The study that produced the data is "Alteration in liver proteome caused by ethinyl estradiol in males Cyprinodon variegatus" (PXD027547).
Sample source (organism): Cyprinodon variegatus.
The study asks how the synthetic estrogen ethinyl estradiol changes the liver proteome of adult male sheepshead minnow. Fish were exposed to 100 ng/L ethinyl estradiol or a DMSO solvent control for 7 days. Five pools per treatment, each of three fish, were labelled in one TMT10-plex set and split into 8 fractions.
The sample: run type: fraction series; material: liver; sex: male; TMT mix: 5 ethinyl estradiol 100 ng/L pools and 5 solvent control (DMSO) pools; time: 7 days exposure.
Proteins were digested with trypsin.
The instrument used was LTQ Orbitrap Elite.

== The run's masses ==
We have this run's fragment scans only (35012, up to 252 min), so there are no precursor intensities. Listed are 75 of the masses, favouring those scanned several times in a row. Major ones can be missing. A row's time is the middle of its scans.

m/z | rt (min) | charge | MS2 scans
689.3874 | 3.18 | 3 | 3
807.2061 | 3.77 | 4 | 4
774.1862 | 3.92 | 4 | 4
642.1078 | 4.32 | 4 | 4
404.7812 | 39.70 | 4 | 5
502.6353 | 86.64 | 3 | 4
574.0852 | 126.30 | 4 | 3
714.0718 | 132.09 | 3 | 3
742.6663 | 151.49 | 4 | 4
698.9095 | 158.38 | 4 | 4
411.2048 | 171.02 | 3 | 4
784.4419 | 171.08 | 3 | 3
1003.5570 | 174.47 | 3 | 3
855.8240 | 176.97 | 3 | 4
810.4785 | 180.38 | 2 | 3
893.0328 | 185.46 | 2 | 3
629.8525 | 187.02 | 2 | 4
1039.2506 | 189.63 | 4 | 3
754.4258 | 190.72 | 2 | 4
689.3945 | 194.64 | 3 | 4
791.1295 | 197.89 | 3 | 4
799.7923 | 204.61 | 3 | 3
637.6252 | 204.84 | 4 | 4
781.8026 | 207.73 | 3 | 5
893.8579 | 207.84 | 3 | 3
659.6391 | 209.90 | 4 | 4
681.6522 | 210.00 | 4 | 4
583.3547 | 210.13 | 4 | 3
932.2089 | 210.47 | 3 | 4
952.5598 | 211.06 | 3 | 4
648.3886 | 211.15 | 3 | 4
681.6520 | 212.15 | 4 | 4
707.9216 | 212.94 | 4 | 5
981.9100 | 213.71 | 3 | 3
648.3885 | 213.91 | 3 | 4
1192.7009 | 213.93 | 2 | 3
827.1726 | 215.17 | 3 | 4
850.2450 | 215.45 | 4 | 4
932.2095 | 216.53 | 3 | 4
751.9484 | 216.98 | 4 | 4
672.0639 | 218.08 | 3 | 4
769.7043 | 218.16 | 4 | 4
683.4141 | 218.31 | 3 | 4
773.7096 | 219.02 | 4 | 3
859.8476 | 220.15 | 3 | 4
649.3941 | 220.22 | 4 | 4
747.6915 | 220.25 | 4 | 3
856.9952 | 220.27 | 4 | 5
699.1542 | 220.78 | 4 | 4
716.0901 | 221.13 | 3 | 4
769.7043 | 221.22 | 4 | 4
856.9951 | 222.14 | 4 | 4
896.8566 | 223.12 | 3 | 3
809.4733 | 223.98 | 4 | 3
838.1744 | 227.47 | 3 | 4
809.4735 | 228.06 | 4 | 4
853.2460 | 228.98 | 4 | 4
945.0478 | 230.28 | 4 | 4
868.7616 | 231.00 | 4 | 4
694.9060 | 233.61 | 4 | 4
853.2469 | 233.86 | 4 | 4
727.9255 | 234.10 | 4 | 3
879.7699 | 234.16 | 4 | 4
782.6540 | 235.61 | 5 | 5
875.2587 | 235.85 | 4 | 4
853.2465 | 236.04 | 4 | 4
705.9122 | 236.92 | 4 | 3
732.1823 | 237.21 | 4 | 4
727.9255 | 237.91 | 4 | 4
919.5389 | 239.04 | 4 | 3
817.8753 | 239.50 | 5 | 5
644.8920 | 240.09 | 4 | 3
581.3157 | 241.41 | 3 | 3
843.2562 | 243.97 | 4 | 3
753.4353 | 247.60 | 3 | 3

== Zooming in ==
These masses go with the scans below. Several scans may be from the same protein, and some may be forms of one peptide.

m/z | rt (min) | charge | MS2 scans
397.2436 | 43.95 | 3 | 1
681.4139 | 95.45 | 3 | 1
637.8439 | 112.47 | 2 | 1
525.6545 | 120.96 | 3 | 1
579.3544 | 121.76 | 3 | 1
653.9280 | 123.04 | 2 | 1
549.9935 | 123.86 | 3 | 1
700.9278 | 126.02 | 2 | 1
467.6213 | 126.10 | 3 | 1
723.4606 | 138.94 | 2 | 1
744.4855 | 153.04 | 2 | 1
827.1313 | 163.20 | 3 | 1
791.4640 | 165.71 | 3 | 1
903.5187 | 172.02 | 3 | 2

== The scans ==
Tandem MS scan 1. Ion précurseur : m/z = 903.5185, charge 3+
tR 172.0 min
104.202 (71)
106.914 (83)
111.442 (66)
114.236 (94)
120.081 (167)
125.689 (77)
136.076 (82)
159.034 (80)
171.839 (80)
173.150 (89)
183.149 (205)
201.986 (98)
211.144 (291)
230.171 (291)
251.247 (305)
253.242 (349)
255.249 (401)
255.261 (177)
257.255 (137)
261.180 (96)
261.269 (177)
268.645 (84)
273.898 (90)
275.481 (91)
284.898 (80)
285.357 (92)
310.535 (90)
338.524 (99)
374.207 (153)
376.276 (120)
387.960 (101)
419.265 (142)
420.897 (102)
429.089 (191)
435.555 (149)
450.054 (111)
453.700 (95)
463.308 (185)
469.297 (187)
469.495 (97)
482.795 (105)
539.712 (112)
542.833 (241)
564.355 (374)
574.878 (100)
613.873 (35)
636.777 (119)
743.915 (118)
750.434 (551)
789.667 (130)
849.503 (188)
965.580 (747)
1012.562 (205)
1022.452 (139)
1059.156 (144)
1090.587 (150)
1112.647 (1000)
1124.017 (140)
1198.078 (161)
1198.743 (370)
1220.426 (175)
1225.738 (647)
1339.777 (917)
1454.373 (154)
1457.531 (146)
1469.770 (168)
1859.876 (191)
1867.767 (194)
Fragment assignments:
ion	m/z
y1 +K[+229.1629]	376.276
y2 +S	463.308
y3 +T	564.355
y4 +W	750.434
y5 +V	849.503
y6 +Y	1012.562
b3²⁺ +[+229.1629]-K[+229.1629]YS	419.265
b4 +Q	965.580
b5 +F	1112.647
b6 +I	1225.738
b7 +N	1339.777
internal PI-CO	183.149
internal PI	211.144
internal PIY	374.207
imm(F)	120.081
imm(Y)	136.076
intact tag	230.171
Proposed peptide: [+229.1629]-K[+229.1629]YSQFINFPIYVWTSK[+229.1629] - very strong
Source protein: Endoplasmin (A0A3Q2FP25)

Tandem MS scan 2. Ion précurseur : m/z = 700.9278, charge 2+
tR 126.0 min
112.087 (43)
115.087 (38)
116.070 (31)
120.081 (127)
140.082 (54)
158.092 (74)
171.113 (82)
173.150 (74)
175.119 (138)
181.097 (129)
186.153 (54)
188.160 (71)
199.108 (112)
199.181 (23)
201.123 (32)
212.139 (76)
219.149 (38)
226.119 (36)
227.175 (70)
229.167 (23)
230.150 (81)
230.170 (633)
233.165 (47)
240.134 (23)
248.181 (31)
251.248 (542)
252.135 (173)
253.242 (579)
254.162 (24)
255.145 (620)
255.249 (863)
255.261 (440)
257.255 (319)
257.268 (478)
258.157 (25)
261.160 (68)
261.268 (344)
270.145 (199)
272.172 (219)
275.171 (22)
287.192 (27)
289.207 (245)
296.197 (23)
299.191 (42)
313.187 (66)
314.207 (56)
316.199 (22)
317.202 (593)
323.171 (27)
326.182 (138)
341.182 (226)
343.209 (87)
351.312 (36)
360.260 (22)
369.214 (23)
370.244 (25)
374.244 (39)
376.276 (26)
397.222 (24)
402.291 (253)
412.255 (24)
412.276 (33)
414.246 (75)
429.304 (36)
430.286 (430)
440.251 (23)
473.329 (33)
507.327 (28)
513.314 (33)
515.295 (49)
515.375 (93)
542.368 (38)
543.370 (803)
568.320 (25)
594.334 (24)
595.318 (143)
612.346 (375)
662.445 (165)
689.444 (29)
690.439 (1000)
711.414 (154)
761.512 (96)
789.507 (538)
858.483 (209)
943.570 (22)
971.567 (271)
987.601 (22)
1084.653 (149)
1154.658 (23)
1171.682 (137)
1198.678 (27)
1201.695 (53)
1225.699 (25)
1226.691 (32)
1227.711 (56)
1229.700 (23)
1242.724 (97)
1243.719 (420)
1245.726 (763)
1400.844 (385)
Fragment assignments:
ion	m/z
y1 +R	175.119
y2 +P	272.172
y3 +A	343.209
y4 +A	414.246
y5 +T	515.295
y6 +P	612.346
y7 +V	711.414
y8 +F	858.483
y9 +L	971.567
y10 +I	1084.653
b1 +[+229.1629]-S	317.202
b2 +I	430.286
b3 +L	543.370
b4 +F	690.439
b5 +V	789.507
b7 +PT	987.601
y1-NH3	158.092
y2-H2O	254.162
y2-NH3	255.145
y3-NH3	326.182
y4-NH3	397.222
y6-H2O	594.334
y6-NH3	595.318
b2-H2O	412.276
a1	289.207
a2	402.291
a3	515.375
a4	662.445
a5	761.512
prec	1400.844
internal PT-CO	171.113
internal PT-H2O	181.097
internal PT	199.108
internal IL-CO	199.181
internal IL	227.175
internal LF-CO	233.165
internal AAP	240.134
internal PTA-H2O	252.135
internal LF	261.160
internal PTA	270.145
internal PTAA	341.182
internal VPTA	369.214
internal ILF	374.244
imm(R-NH3)	112.087
imm(F)	120.081
intact tag	230.170
Proposed peptide: [+229.1629]-SILFVPTAAPR - very strong
Source protein: Endoplasmin (A0A3Q2FP25)

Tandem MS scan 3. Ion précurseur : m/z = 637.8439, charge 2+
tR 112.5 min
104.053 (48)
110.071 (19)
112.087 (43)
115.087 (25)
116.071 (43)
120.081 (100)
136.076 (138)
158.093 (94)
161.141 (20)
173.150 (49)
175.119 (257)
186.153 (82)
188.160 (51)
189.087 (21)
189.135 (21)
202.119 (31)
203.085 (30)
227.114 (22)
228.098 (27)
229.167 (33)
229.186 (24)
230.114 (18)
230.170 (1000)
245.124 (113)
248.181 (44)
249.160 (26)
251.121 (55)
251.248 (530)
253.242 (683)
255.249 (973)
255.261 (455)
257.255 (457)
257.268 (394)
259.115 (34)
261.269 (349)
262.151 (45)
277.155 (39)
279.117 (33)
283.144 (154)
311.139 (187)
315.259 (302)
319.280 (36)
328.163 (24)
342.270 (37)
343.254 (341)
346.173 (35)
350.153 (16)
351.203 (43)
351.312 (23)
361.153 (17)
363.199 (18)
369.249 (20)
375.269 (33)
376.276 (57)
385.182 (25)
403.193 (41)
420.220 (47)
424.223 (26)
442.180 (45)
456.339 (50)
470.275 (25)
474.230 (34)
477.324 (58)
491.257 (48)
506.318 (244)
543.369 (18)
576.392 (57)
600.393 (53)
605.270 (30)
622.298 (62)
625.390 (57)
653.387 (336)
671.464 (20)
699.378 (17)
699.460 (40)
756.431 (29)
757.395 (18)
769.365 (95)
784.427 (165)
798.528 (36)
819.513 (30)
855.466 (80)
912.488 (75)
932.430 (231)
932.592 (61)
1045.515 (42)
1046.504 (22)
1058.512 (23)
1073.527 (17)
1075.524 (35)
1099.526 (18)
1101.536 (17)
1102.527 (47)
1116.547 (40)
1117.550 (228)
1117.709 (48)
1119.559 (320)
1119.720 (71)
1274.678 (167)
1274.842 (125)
Fragment assignments:
ion	m/z
y1 +R	175.119
y2 +S	262.151
y3 +T	363.199
y4 +G	420.220
y5 +A	491.257
y6 +M	622.298
y7 +F	769.365
y7²⁺	385.182
y8 +Y	932.430
b1 +[+229.1629]-I	343.254
b2 +Y	506.318
b3 +F	653.387
b4 +M	784.427
b5 +A	855.466
b6 +G	912.488
y1-NH3	158.093
y2-NH3	245.124
y3-NH3	346.173
y4-NH3	403.193
y5-NH3	474.230
y6-NH3	605.270
a1	315.259
a3	625.390
a4	756.431
prec	1274.678
internal AGT	230.114
internal FMA	350.153
internal MAGT	361.153
internal YFM	442.180
imm(M)	104.053
imm(R-NH3)	112.087
imm(F)	120.081
imm(Y)	136.076
intact tag	230.170
Proposed peptide: [+229.1629]-IYFMAGTSR - very strong
Source protein: Endoplasmin (A0A3Q2FP25)

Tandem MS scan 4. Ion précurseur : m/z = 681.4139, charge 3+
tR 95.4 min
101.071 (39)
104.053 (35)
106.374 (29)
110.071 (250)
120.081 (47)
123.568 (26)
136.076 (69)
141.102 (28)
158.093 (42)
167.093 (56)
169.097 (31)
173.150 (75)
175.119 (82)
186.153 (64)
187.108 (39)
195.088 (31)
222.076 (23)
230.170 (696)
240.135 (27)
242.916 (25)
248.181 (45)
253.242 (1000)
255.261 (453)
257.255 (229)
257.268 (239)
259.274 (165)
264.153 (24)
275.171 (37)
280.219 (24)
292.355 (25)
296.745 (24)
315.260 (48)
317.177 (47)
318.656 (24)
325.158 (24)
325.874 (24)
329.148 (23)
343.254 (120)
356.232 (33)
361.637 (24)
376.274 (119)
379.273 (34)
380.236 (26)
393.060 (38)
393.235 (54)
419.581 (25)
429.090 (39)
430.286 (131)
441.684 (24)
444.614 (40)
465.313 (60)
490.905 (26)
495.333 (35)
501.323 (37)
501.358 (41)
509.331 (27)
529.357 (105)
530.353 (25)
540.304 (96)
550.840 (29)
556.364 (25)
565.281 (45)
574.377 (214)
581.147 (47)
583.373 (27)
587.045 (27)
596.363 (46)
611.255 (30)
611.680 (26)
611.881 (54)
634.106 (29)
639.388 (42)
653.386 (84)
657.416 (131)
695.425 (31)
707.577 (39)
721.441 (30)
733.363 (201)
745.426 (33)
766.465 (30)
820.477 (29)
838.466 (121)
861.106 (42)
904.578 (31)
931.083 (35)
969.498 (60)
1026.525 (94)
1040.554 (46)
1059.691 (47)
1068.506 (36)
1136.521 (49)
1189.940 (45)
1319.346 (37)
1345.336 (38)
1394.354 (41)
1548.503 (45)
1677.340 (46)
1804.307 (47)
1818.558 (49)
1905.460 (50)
Fragment assignments:
ion	m/z
y1 +K[+229.1629]	376.274
y3 +PT	574.377
y6 +GAK[+229.1629]	1059.691
y6²⁺	530.353
y7²⁺ +Y	611.881
b1 +[+229.1629]-L	343.254
b2 +S	430.286
b3 +V	529.357
b4 +Q	657.416
b5 +Y	820.477
b7 +YG	1040.554
y3-H2O	556.364
a1	315.260
a3	501.358
imm(Q)	101.071
imm(Y)	136.076
intact tag	230.170
Proposed peptide: [+229.1629]-LSVQYYGAK[+229.1629]PTK[+229.1629] - very strong
Source protein: Factor XIIa inhibitor-like (A0A3Q2CRW5)

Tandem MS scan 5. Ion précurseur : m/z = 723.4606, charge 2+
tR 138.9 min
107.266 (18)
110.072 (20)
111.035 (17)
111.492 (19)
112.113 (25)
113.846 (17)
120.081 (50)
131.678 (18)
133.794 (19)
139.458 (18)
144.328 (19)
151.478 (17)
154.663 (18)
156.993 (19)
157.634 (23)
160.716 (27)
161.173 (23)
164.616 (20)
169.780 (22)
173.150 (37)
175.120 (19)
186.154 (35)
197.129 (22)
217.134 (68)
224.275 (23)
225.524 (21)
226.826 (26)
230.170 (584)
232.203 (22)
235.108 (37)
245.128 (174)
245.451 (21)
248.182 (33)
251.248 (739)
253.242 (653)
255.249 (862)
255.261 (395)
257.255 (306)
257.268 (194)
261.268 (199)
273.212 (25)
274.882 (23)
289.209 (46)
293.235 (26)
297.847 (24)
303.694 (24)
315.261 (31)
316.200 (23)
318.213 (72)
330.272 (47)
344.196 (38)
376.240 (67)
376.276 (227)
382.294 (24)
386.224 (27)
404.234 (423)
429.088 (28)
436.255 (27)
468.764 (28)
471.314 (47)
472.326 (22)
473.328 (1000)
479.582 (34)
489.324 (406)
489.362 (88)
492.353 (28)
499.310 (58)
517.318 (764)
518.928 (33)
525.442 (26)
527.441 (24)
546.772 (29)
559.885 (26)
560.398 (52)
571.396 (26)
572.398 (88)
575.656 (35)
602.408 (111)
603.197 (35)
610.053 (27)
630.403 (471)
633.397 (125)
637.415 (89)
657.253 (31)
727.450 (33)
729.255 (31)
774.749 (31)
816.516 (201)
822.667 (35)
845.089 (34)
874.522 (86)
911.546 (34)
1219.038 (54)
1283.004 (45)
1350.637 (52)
Fragment assignments:
ion	m/z
y1 +K[+229.1629]	376.276
y2 +P	473.328
y3 +V	572.398
y5 +PF	816.516
b2 +[+229.1629]-SS	404.234
b3 +L	517.318
b4 +I	630.403
b5 +P	727.450
b6 +F	874.522
b2-H2O	386.224
b3-H2O	499.310
a1	289.209
a2	376.240
a3	489.324
a4	602.408
internal PFV	344.196
imm(F)	120.081
intact tag	230.170
Proposed peptide: [+229.1629]-SSLIPFVPK[+229.1629] - very strong
Source protein: HHIP like 1 (A0A3Q2EC14)

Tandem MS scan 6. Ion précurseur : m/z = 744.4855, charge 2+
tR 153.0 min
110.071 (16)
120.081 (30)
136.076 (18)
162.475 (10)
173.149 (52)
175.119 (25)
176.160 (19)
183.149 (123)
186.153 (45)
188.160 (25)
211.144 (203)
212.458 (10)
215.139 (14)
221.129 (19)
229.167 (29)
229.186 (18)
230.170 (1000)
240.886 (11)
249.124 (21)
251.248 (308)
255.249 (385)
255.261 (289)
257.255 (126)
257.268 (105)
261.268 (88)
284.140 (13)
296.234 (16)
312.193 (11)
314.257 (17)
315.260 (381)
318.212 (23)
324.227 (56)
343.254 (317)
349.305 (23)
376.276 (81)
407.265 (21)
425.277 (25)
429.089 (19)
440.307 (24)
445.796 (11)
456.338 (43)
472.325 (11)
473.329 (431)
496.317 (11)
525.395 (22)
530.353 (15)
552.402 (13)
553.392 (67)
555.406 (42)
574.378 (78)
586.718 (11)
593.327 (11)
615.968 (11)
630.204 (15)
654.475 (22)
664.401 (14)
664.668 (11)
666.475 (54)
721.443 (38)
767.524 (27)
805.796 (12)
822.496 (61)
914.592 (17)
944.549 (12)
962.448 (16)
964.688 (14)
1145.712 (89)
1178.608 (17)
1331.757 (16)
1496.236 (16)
Fragment assignments:
ion	m/z
y1 +K[+229.1629]	376.276
y2 +P	473.329
y3 +T	574.378
y4 +F	721.443
y5 +T	822.496
y8 +PLI	1145.712
b1 +[+229.1629]-I	343.254
b2 +P	440.307
b3 +L	553.392
b4 +I	666.475
b5 +T	767.524
b6 +F	914.592
a1	315.260
a3	525.395
internal PLI	324.227
internal PLIT	425.277
imm(F)	120.081
intact tag	230.170
Proposed peptide: [+229.1629]-IPLITFTPK[+229.1629] - very strong
Source protein: Sialidase-1 (A0A3Q2CAQ5)

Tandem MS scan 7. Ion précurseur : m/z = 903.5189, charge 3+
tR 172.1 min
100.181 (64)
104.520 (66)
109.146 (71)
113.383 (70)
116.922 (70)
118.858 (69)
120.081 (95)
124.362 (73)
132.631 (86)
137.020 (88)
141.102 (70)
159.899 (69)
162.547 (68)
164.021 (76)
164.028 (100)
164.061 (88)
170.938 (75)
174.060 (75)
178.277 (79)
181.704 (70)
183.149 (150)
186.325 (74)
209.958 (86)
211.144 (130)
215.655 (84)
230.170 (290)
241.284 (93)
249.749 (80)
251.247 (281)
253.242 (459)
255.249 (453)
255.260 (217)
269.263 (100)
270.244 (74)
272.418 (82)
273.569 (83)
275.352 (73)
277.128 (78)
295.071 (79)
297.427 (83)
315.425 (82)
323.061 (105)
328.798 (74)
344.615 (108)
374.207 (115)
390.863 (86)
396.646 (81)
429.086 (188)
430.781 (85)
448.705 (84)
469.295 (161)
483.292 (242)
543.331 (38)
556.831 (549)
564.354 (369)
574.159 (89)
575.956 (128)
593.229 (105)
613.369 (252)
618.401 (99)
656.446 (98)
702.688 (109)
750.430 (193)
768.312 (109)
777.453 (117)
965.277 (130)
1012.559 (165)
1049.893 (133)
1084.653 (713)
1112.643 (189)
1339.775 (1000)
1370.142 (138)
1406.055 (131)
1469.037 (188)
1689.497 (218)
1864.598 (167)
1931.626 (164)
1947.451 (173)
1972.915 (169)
The same precursor as scan 1 and at about the same time. Recurring here: scan 1's b5, b7, y3, y4 and y6.
Fragment assignments:
ion	m/z
y3 +TSK[+229.1629]	564.354
y4 +W	750.430
y6 +YV	1012.559
b4²⁺	483.292
b5 +F	1112.643
b5²⁺	556.831
b6²⁺ +I	613.369
b7 +N	1339.775
a5	1084.653
internal PIY	374.207
imm(F)	120.081
intact tag	230.170
Proposed peptide: [+229.1629]-K[+229.1629]YSQFINFPIYVWTSK[+229.1629] - strong
Source protein: Endoplasmin (A0A3Q2FP25)

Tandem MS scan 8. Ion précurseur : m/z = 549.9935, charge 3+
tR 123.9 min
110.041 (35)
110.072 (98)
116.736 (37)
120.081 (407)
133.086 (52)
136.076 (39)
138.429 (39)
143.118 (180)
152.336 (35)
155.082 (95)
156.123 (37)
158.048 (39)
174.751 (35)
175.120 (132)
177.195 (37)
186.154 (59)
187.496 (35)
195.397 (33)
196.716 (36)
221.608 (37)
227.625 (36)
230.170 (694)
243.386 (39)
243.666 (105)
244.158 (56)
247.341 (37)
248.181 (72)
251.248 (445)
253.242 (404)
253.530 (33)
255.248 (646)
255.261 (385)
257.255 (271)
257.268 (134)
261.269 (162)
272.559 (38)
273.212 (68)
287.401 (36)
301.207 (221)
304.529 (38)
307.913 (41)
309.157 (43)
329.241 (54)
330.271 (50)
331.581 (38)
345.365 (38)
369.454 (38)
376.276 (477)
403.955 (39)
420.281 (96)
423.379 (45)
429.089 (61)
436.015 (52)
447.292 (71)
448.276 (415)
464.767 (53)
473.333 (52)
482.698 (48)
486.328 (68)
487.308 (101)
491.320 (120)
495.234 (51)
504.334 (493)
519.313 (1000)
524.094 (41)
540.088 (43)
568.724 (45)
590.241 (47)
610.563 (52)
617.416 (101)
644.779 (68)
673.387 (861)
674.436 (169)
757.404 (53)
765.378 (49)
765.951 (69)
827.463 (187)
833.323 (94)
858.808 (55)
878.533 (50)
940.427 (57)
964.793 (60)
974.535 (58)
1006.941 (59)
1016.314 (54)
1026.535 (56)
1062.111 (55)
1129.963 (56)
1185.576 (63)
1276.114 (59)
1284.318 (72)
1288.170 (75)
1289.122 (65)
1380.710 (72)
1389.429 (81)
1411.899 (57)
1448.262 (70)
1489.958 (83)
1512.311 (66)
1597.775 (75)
Fragment assignments:
ion	m/z
y1 +K[+229.1629]	376.276
y2 +Q	504.334
y3 +I	617.416
y4 +G	674.436
y6 +GF	878.533
b1 +[+229.1629]-A	301.207
b2 +F	448.276
b3 +A	519.313
b5 +PG	673.387
b7 +PG	827.463
b8 +F	974.535
y2-NH3	487.308
y2-NH3²⁺	244.158
a1	273.212
a2	420.281
a3	491.320
internal PGPG	309.157
imm(F)	120.081
intact tag	230.170
Proposed peptide: [+229.1629]-AFAPGPGFGIQK[+229.1629] - very strong
Source protein: Sialidase-1 (A0A3Q2CAQ5)

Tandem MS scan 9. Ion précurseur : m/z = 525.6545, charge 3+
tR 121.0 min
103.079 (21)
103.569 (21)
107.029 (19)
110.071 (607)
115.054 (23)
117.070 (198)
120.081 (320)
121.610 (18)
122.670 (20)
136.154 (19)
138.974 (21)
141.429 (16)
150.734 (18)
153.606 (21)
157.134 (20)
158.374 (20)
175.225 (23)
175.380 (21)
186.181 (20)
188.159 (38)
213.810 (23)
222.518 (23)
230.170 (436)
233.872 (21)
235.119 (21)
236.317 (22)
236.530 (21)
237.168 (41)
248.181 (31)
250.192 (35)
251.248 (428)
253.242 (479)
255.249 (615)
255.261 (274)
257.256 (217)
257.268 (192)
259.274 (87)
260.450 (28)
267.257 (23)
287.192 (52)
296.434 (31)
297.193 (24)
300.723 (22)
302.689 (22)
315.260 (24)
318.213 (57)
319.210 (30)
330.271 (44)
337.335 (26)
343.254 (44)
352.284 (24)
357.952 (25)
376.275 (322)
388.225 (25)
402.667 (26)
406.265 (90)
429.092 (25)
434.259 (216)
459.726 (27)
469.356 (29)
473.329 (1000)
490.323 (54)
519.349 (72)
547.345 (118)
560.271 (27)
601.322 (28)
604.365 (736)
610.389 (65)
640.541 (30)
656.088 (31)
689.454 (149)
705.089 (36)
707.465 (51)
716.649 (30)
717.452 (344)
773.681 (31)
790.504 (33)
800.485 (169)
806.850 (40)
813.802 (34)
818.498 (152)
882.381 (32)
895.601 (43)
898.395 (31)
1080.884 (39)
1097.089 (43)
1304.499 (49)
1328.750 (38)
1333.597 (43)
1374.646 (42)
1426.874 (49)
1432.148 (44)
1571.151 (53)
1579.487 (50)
Fragment assignments:
ion	m/z
y1 +K[+229.1629]	376.275
y2 +P	473.329
y2²⁺	237.168
y3 +H	610.389
b1 +[+229.1629]-G	287.192
b2 +F	434.259
b3 +L	547.345
b4 +G	604.365
b5 +I	717.452
b6 +T	818.498
b6-H2O	800.485
a2	406.265
a3	519.349
a5	689.454
a6	790.504
internal HP	235.119
imm(H)	110.071
imm(F)	120.081
intact tag	230.170
Proposed peptide: [+229.1629]-GFLGITFHPK[+229.1629] - very strong
Source protein: HHIP like 1 (A0A3Q2EC14)

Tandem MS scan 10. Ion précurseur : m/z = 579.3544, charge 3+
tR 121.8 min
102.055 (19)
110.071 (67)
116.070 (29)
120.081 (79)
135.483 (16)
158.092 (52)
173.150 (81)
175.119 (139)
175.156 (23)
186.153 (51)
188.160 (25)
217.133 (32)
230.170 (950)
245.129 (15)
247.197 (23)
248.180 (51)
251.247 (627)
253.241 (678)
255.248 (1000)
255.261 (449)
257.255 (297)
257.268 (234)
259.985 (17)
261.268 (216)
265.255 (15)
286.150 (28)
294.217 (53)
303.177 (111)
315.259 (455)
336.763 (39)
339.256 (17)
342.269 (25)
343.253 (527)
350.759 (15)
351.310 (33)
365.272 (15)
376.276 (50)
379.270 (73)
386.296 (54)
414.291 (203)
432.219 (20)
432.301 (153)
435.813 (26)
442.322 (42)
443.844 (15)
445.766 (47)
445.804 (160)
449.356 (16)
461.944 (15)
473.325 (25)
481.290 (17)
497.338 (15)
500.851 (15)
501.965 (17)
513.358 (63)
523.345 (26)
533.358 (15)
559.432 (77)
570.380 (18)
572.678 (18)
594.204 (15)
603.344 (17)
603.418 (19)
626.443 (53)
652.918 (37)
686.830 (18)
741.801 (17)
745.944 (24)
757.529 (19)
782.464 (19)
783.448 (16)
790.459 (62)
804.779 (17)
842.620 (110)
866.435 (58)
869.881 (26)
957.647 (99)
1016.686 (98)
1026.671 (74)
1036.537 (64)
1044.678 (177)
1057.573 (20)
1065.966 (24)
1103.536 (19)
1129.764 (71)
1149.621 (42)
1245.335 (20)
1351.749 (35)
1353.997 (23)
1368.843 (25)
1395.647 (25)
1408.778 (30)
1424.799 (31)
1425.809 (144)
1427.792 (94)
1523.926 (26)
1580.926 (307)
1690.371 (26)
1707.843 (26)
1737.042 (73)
Fragment assignments:
ion	m/z
y1 +R	175.119
y3 +GA	303.177
y4 +E	432.219
y8	866.435
y10 +GL	1036.537
y11 +L	1149.621
b1²⁺ +[+229.1629]-K[+229.1629]	294.217
b2²⁺ +L	350.759
b3 +G	757.529
b3²⁺	379.270
b4²⁺ +L	435.813
b5 +S	957.647
b6 +S	1044.678
b8²⁺ +LF	652.918
b10²⁺ +EG	745.944
y1-NH3	158.092
y3-NH3	286.150
b6-H2O	1026.671
b7-H2O²⁺	570.380
a1	559.432
a6	1016.686
imm(E)	102.055
imm(F)	120.081
intact tag	230.170
Proposed peptide: [+229.1629]-K[+229.1629]LGLSSLFEGAR - strong
Source protein: Factor XIIa inhibitor-like (A0A3Q2CRW5)

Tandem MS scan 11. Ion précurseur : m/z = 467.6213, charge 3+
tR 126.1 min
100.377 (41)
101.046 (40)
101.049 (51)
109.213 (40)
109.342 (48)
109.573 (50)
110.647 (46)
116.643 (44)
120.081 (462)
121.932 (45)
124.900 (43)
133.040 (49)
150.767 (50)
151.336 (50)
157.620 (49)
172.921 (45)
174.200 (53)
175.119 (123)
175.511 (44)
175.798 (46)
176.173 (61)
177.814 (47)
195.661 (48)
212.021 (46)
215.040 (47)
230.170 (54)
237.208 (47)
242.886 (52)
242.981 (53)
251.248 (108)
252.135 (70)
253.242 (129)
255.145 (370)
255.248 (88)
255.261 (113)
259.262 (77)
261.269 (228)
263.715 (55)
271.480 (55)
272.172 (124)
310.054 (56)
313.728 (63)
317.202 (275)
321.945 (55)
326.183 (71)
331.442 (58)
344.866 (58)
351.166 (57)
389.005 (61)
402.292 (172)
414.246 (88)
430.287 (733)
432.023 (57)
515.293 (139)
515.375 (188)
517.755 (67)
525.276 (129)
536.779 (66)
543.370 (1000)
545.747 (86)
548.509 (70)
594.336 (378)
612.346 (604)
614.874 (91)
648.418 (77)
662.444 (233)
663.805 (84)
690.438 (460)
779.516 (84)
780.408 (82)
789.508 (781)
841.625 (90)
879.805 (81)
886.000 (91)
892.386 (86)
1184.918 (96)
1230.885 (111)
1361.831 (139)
The same neutral mass as scan 2, at another charge and at about the same time. The peaks in common include scan 2's b3, b4, b5, y1, y2, y4, y5 and y6.
Fragment assignments:
ion	m/z
y1 +R	175.119
y2 +P	272.172
y4 +AA	414.246
y5 +T	515.293
y6 +P	612.346
b1 +[+229.1629]-S	317.202
b2 +I	430.287
b3 +L	543.370
b4 +F	690.438
b5 +V	789.508
y2-NH3	255.145
y3-NH3	326.183
y6-H2O	594.336
a2	402.292
a3	515.375
a4	662.444
imm(F)	120.081
intact tag	230.170
Proposed peptide: [+229.1629]-SILFVPTAAPR - very strong
Source protein: Endoplasmin (A0A3Q2FP25)

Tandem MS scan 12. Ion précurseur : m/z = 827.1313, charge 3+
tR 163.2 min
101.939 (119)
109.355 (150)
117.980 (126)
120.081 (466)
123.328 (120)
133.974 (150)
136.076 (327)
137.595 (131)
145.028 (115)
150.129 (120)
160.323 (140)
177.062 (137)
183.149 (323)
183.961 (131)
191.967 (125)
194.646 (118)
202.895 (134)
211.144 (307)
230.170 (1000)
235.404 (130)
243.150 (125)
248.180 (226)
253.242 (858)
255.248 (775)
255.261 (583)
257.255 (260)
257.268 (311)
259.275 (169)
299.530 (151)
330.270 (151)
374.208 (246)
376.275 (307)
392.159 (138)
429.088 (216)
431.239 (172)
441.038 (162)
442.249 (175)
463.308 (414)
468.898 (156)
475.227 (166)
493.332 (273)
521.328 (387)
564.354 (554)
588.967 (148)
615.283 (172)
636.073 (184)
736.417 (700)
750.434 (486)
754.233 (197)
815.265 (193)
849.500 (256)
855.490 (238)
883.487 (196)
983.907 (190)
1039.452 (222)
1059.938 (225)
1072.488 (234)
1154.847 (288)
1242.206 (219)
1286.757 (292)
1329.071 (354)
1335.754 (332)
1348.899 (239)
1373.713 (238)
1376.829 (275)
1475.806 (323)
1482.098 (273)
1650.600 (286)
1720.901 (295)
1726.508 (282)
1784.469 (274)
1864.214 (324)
Compared with scan 1, this peptide measures about 229.16 Da lighter. The peaks in common include scan 1's y1, y2, y3, y4 and y5. Moved by the same mass: scan 1's b4 to 736.417, b5 to 883.487.
Fragment assignments:
ion	m/z
y1 +K[+229.1629]	376.275
y2 +S	463.308
y3 +T	564.354
y4 +W	750.434
y5 +V	849.500
b2 +K[+229.1629]Y	521.328
b4 +SQ	736.417
b5 +F	883.487
b5²⁺	442.249
a1	330.270
a2	493.332
a5	855.490
internal PIY	374.208
imm(F)	120.081
imm(Y)	136.076
intact tag	230.170
Proposed peptide: K[+229.1629]YSQFINFPIYVWTSK[+229.1629] - strong
Source protein: Endoplasmin (A0A3Q2FP25)

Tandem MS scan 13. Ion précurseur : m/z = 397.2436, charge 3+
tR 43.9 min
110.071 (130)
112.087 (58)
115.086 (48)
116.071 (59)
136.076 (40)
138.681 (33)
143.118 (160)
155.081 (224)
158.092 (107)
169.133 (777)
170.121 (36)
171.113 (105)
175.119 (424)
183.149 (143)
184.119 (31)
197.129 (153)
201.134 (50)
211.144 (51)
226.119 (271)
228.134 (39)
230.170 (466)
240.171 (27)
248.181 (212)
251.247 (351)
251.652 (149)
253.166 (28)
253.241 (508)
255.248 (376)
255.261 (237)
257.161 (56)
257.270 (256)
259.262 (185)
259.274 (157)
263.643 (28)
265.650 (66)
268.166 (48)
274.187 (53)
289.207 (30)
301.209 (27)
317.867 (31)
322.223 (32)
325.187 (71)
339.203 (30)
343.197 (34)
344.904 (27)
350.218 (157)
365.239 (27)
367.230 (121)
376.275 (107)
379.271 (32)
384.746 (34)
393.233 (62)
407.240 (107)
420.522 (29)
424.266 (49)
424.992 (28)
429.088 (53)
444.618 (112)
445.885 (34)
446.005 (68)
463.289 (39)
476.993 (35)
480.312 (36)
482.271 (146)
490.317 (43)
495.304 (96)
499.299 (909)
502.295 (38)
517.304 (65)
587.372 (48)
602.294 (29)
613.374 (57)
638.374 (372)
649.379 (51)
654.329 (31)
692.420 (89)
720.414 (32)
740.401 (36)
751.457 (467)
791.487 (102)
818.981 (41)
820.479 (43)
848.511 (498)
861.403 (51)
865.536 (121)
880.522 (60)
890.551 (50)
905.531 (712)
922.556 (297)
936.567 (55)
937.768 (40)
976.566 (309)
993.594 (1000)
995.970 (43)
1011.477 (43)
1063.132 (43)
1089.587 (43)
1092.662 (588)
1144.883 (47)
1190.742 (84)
Fragment assignments: none made
Proposed peptide: no confident match

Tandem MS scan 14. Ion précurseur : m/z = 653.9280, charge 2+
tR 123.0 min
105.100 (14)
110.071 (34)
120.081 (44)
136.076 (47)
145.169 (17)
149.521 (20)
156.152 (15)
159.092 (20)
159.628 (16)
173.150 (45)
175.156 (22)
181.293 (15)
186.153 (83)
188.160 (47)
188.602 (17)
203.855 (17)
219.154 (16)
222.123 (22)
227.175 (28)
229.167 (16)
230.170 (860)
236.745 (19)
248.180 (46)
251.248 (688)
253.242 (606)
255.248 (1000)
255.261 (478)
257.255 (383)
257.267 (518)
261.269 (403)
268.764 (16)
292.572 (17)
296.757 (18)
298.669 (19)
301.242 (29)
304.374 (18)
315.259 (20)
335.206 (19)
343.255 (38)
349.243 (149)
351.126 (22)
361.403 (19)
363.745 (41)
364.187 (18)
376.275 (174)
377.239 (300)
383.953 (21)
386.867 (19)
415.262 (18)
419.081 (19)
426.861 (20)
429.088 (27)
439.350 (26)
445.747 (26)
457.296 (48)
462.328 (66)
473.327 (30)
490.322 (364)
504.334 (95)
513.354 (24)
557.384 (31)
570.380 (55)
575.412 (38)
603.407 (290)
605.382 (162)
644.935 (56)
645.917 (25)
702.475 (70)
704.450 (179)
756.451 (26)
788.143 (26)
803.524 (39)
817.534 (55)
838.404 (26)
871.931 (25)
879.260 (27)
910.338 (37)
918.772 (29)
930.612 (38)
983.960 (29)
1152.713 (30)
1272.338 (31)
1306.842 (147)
Fragment assignments:
ion	m/z
y1 +K[+229.1629]	376.275
y2 +Q	504.334
y3 +T	605.382
y4 +V	704.450
y5 +I	817.534
y6 +L	930.612
b1 +[+229.1629]-F	377.239
b2 +L	490.322
b3 +I	603.407
b4 +V	702.475
b5 +T	803.524
y6-NH3²⁺	457.296
a1	349.243
a2	462.328
a3	575.412
prec	1306.842
imm(F)	120.081
intact tag	230.170
Proposed peptide: [+229.1629]-FLIVTQK[+229.1629] - very strong
Source protein: HECT, UBA and WWE domain containing E3 ubiquitin protein ligase 1 (A0A3Q2GRE3)

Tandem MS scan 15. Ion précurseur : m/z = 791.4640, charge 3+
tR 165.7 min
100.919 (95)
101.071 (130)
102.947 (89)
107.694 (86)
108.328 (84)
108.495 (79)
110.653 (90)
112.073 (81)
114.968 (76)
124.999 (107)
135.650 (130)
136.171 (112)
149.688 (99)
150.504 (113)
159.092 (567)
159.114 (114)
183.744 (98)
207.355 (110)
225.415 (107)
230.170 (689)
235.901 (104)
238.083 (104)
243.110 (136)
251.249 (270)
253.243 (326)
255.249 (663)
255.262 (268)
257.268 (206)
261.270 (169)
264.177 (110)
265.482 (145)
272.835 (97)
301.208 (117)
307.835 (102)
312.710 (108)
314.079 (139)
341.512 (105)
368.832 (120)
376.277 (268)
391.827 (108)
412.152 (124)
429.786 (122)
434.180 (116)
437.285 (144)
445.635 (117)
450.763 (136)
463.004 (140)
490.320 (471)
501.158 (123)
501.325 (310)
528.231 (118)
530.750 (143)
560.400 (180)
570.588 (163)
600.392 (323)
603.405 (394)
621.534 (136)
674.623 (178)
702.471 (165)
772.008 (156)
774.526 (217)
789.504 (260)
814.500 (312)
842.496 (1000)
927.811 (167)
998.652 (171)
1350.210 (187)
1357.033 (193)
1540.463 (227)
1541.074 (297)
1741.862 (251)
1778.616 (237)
Fragment assignments:
ion	m/z
y1 +K[+229.1629]	376.277
y2 +N	490.320
y3 +L	603.405
y4 +V	702.471
y5 +S	789.504
b1 +[+229.1629]-A	301.208
b3 +IS	501.325
b4 +V	600.392
b6 +NQ	842.496
a6	814.500
imm(Q)	101.071
imm(W)	159.092
intact tag	230.170
Proposed peptide: [+229.1629]-AISVNQWGSQLGLSVLNK[+229.1629] - very strong
Source protein: HECT, UBA and WWE domain containing E3 ubiquitin protein ligase 1 (A0A3Q2GRE3)

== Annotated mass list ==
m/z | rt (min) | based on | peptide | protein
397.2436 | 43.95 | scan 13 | no label | -
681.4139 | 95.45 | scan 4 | [+229.1629]-LSVQYYGAK[+229.1629]PTK[+229.1629] | Factor XIIa inhibitor-like (A0A3Q2CRW5)
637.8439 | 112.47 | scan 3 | [+229.1629]-IYFMAGTSR | Endoplasmin (A0A3Q2FP25)
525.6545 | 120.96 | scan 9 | [+229.1629]-GFLGITFHPK[+229.1629] | HHIP like 1 (A0A3Q2EC14)
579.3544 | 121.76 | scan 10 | [+229.1629]-K[+229.1629]LGLSSLFEGAR | Factor XIIa inhibitor-like (A0A3Q2CRW5)
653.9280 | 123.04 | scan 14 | [+229.1629]-FLIVTQK[+229.1629] | HECT, UBA and WWE domain containing E3 ubiquitin protein ligase 1 (A0A3Q2GRE3)
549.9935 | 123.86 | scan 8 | [+229.1629]-AFAPGPGFGIQK[+229.1629] | Sialidase-1 (A0A3Q2CAQ5)
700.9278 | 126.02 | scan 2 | [+229.1629]-SILFVPTAAPR | Endoplasmin (A0A3Q2FP25)
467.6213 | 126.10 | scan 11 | [+229.1629]-SILFVPTAAPR | Endoplasmin (A0A3Q2FP25)
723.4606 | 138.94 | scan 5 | [+229.1629]-SSLIPFVPK[+229.1629] | HHIP like 1 (A0A3Q2EC14)
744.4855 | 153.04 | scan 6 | [+229.1629]-IPLITFTPK[+229.1629] | Sialidase-1 (A0A3Q2CAQ5)
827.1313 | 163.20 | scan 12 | K[+229.1629]YSQFINFPIYVWTSK[+229.1629] | Endoplasmin (A0A3Q2FP25)
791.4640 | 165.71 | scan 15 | [+229.1629]-AISVNQWGSQLGLSVLNK[+229.1629] | HECT, UBA and WWE domain containing E3 ubiquitin protein ligase 1 (A0A3Q2GRE3)
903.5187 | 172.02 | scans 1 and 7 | [+229.1629]-K[+229.1629]YSQFINFPIYVWTSK[+229.1629] | Endoplasmin (A0A3Q2FP25)

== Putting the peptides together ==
- Scans 1, 2, 3, 7, 11 and 12: 3 peptides of Endoplasmin (A0A3Q2FP25). These scans cover residues 270-285, 387-397 and 540-548 of its 796 residues.
- Scans 4 and 10: 2 peptides of Factor XIIa inhibitor-like (A0A3Q2CRW5). These scans cover residues 338-349 and 515-526 of its 598 residues.
- Scans 5 and 9: 2 peptides of HHIP like 1 (A0A3Q2EC14). These scans cover residues 265-274 and 610-618 of its 796 residues.
- Scans 6 and 8: 2 peptides of Sialidase-1 (A0A3Q2CAQ5). These scans cover residues 54-62 and 170-181 of its 387 residues.
- Scans 14 and 15: 2 peptides of HECT, UBA and WWE domain containing E3 ubiquitin protein ligase 1 (A0A3Q2GRE3). These scans cover residues 953-970 and 1282-1288 of its 2497 residues.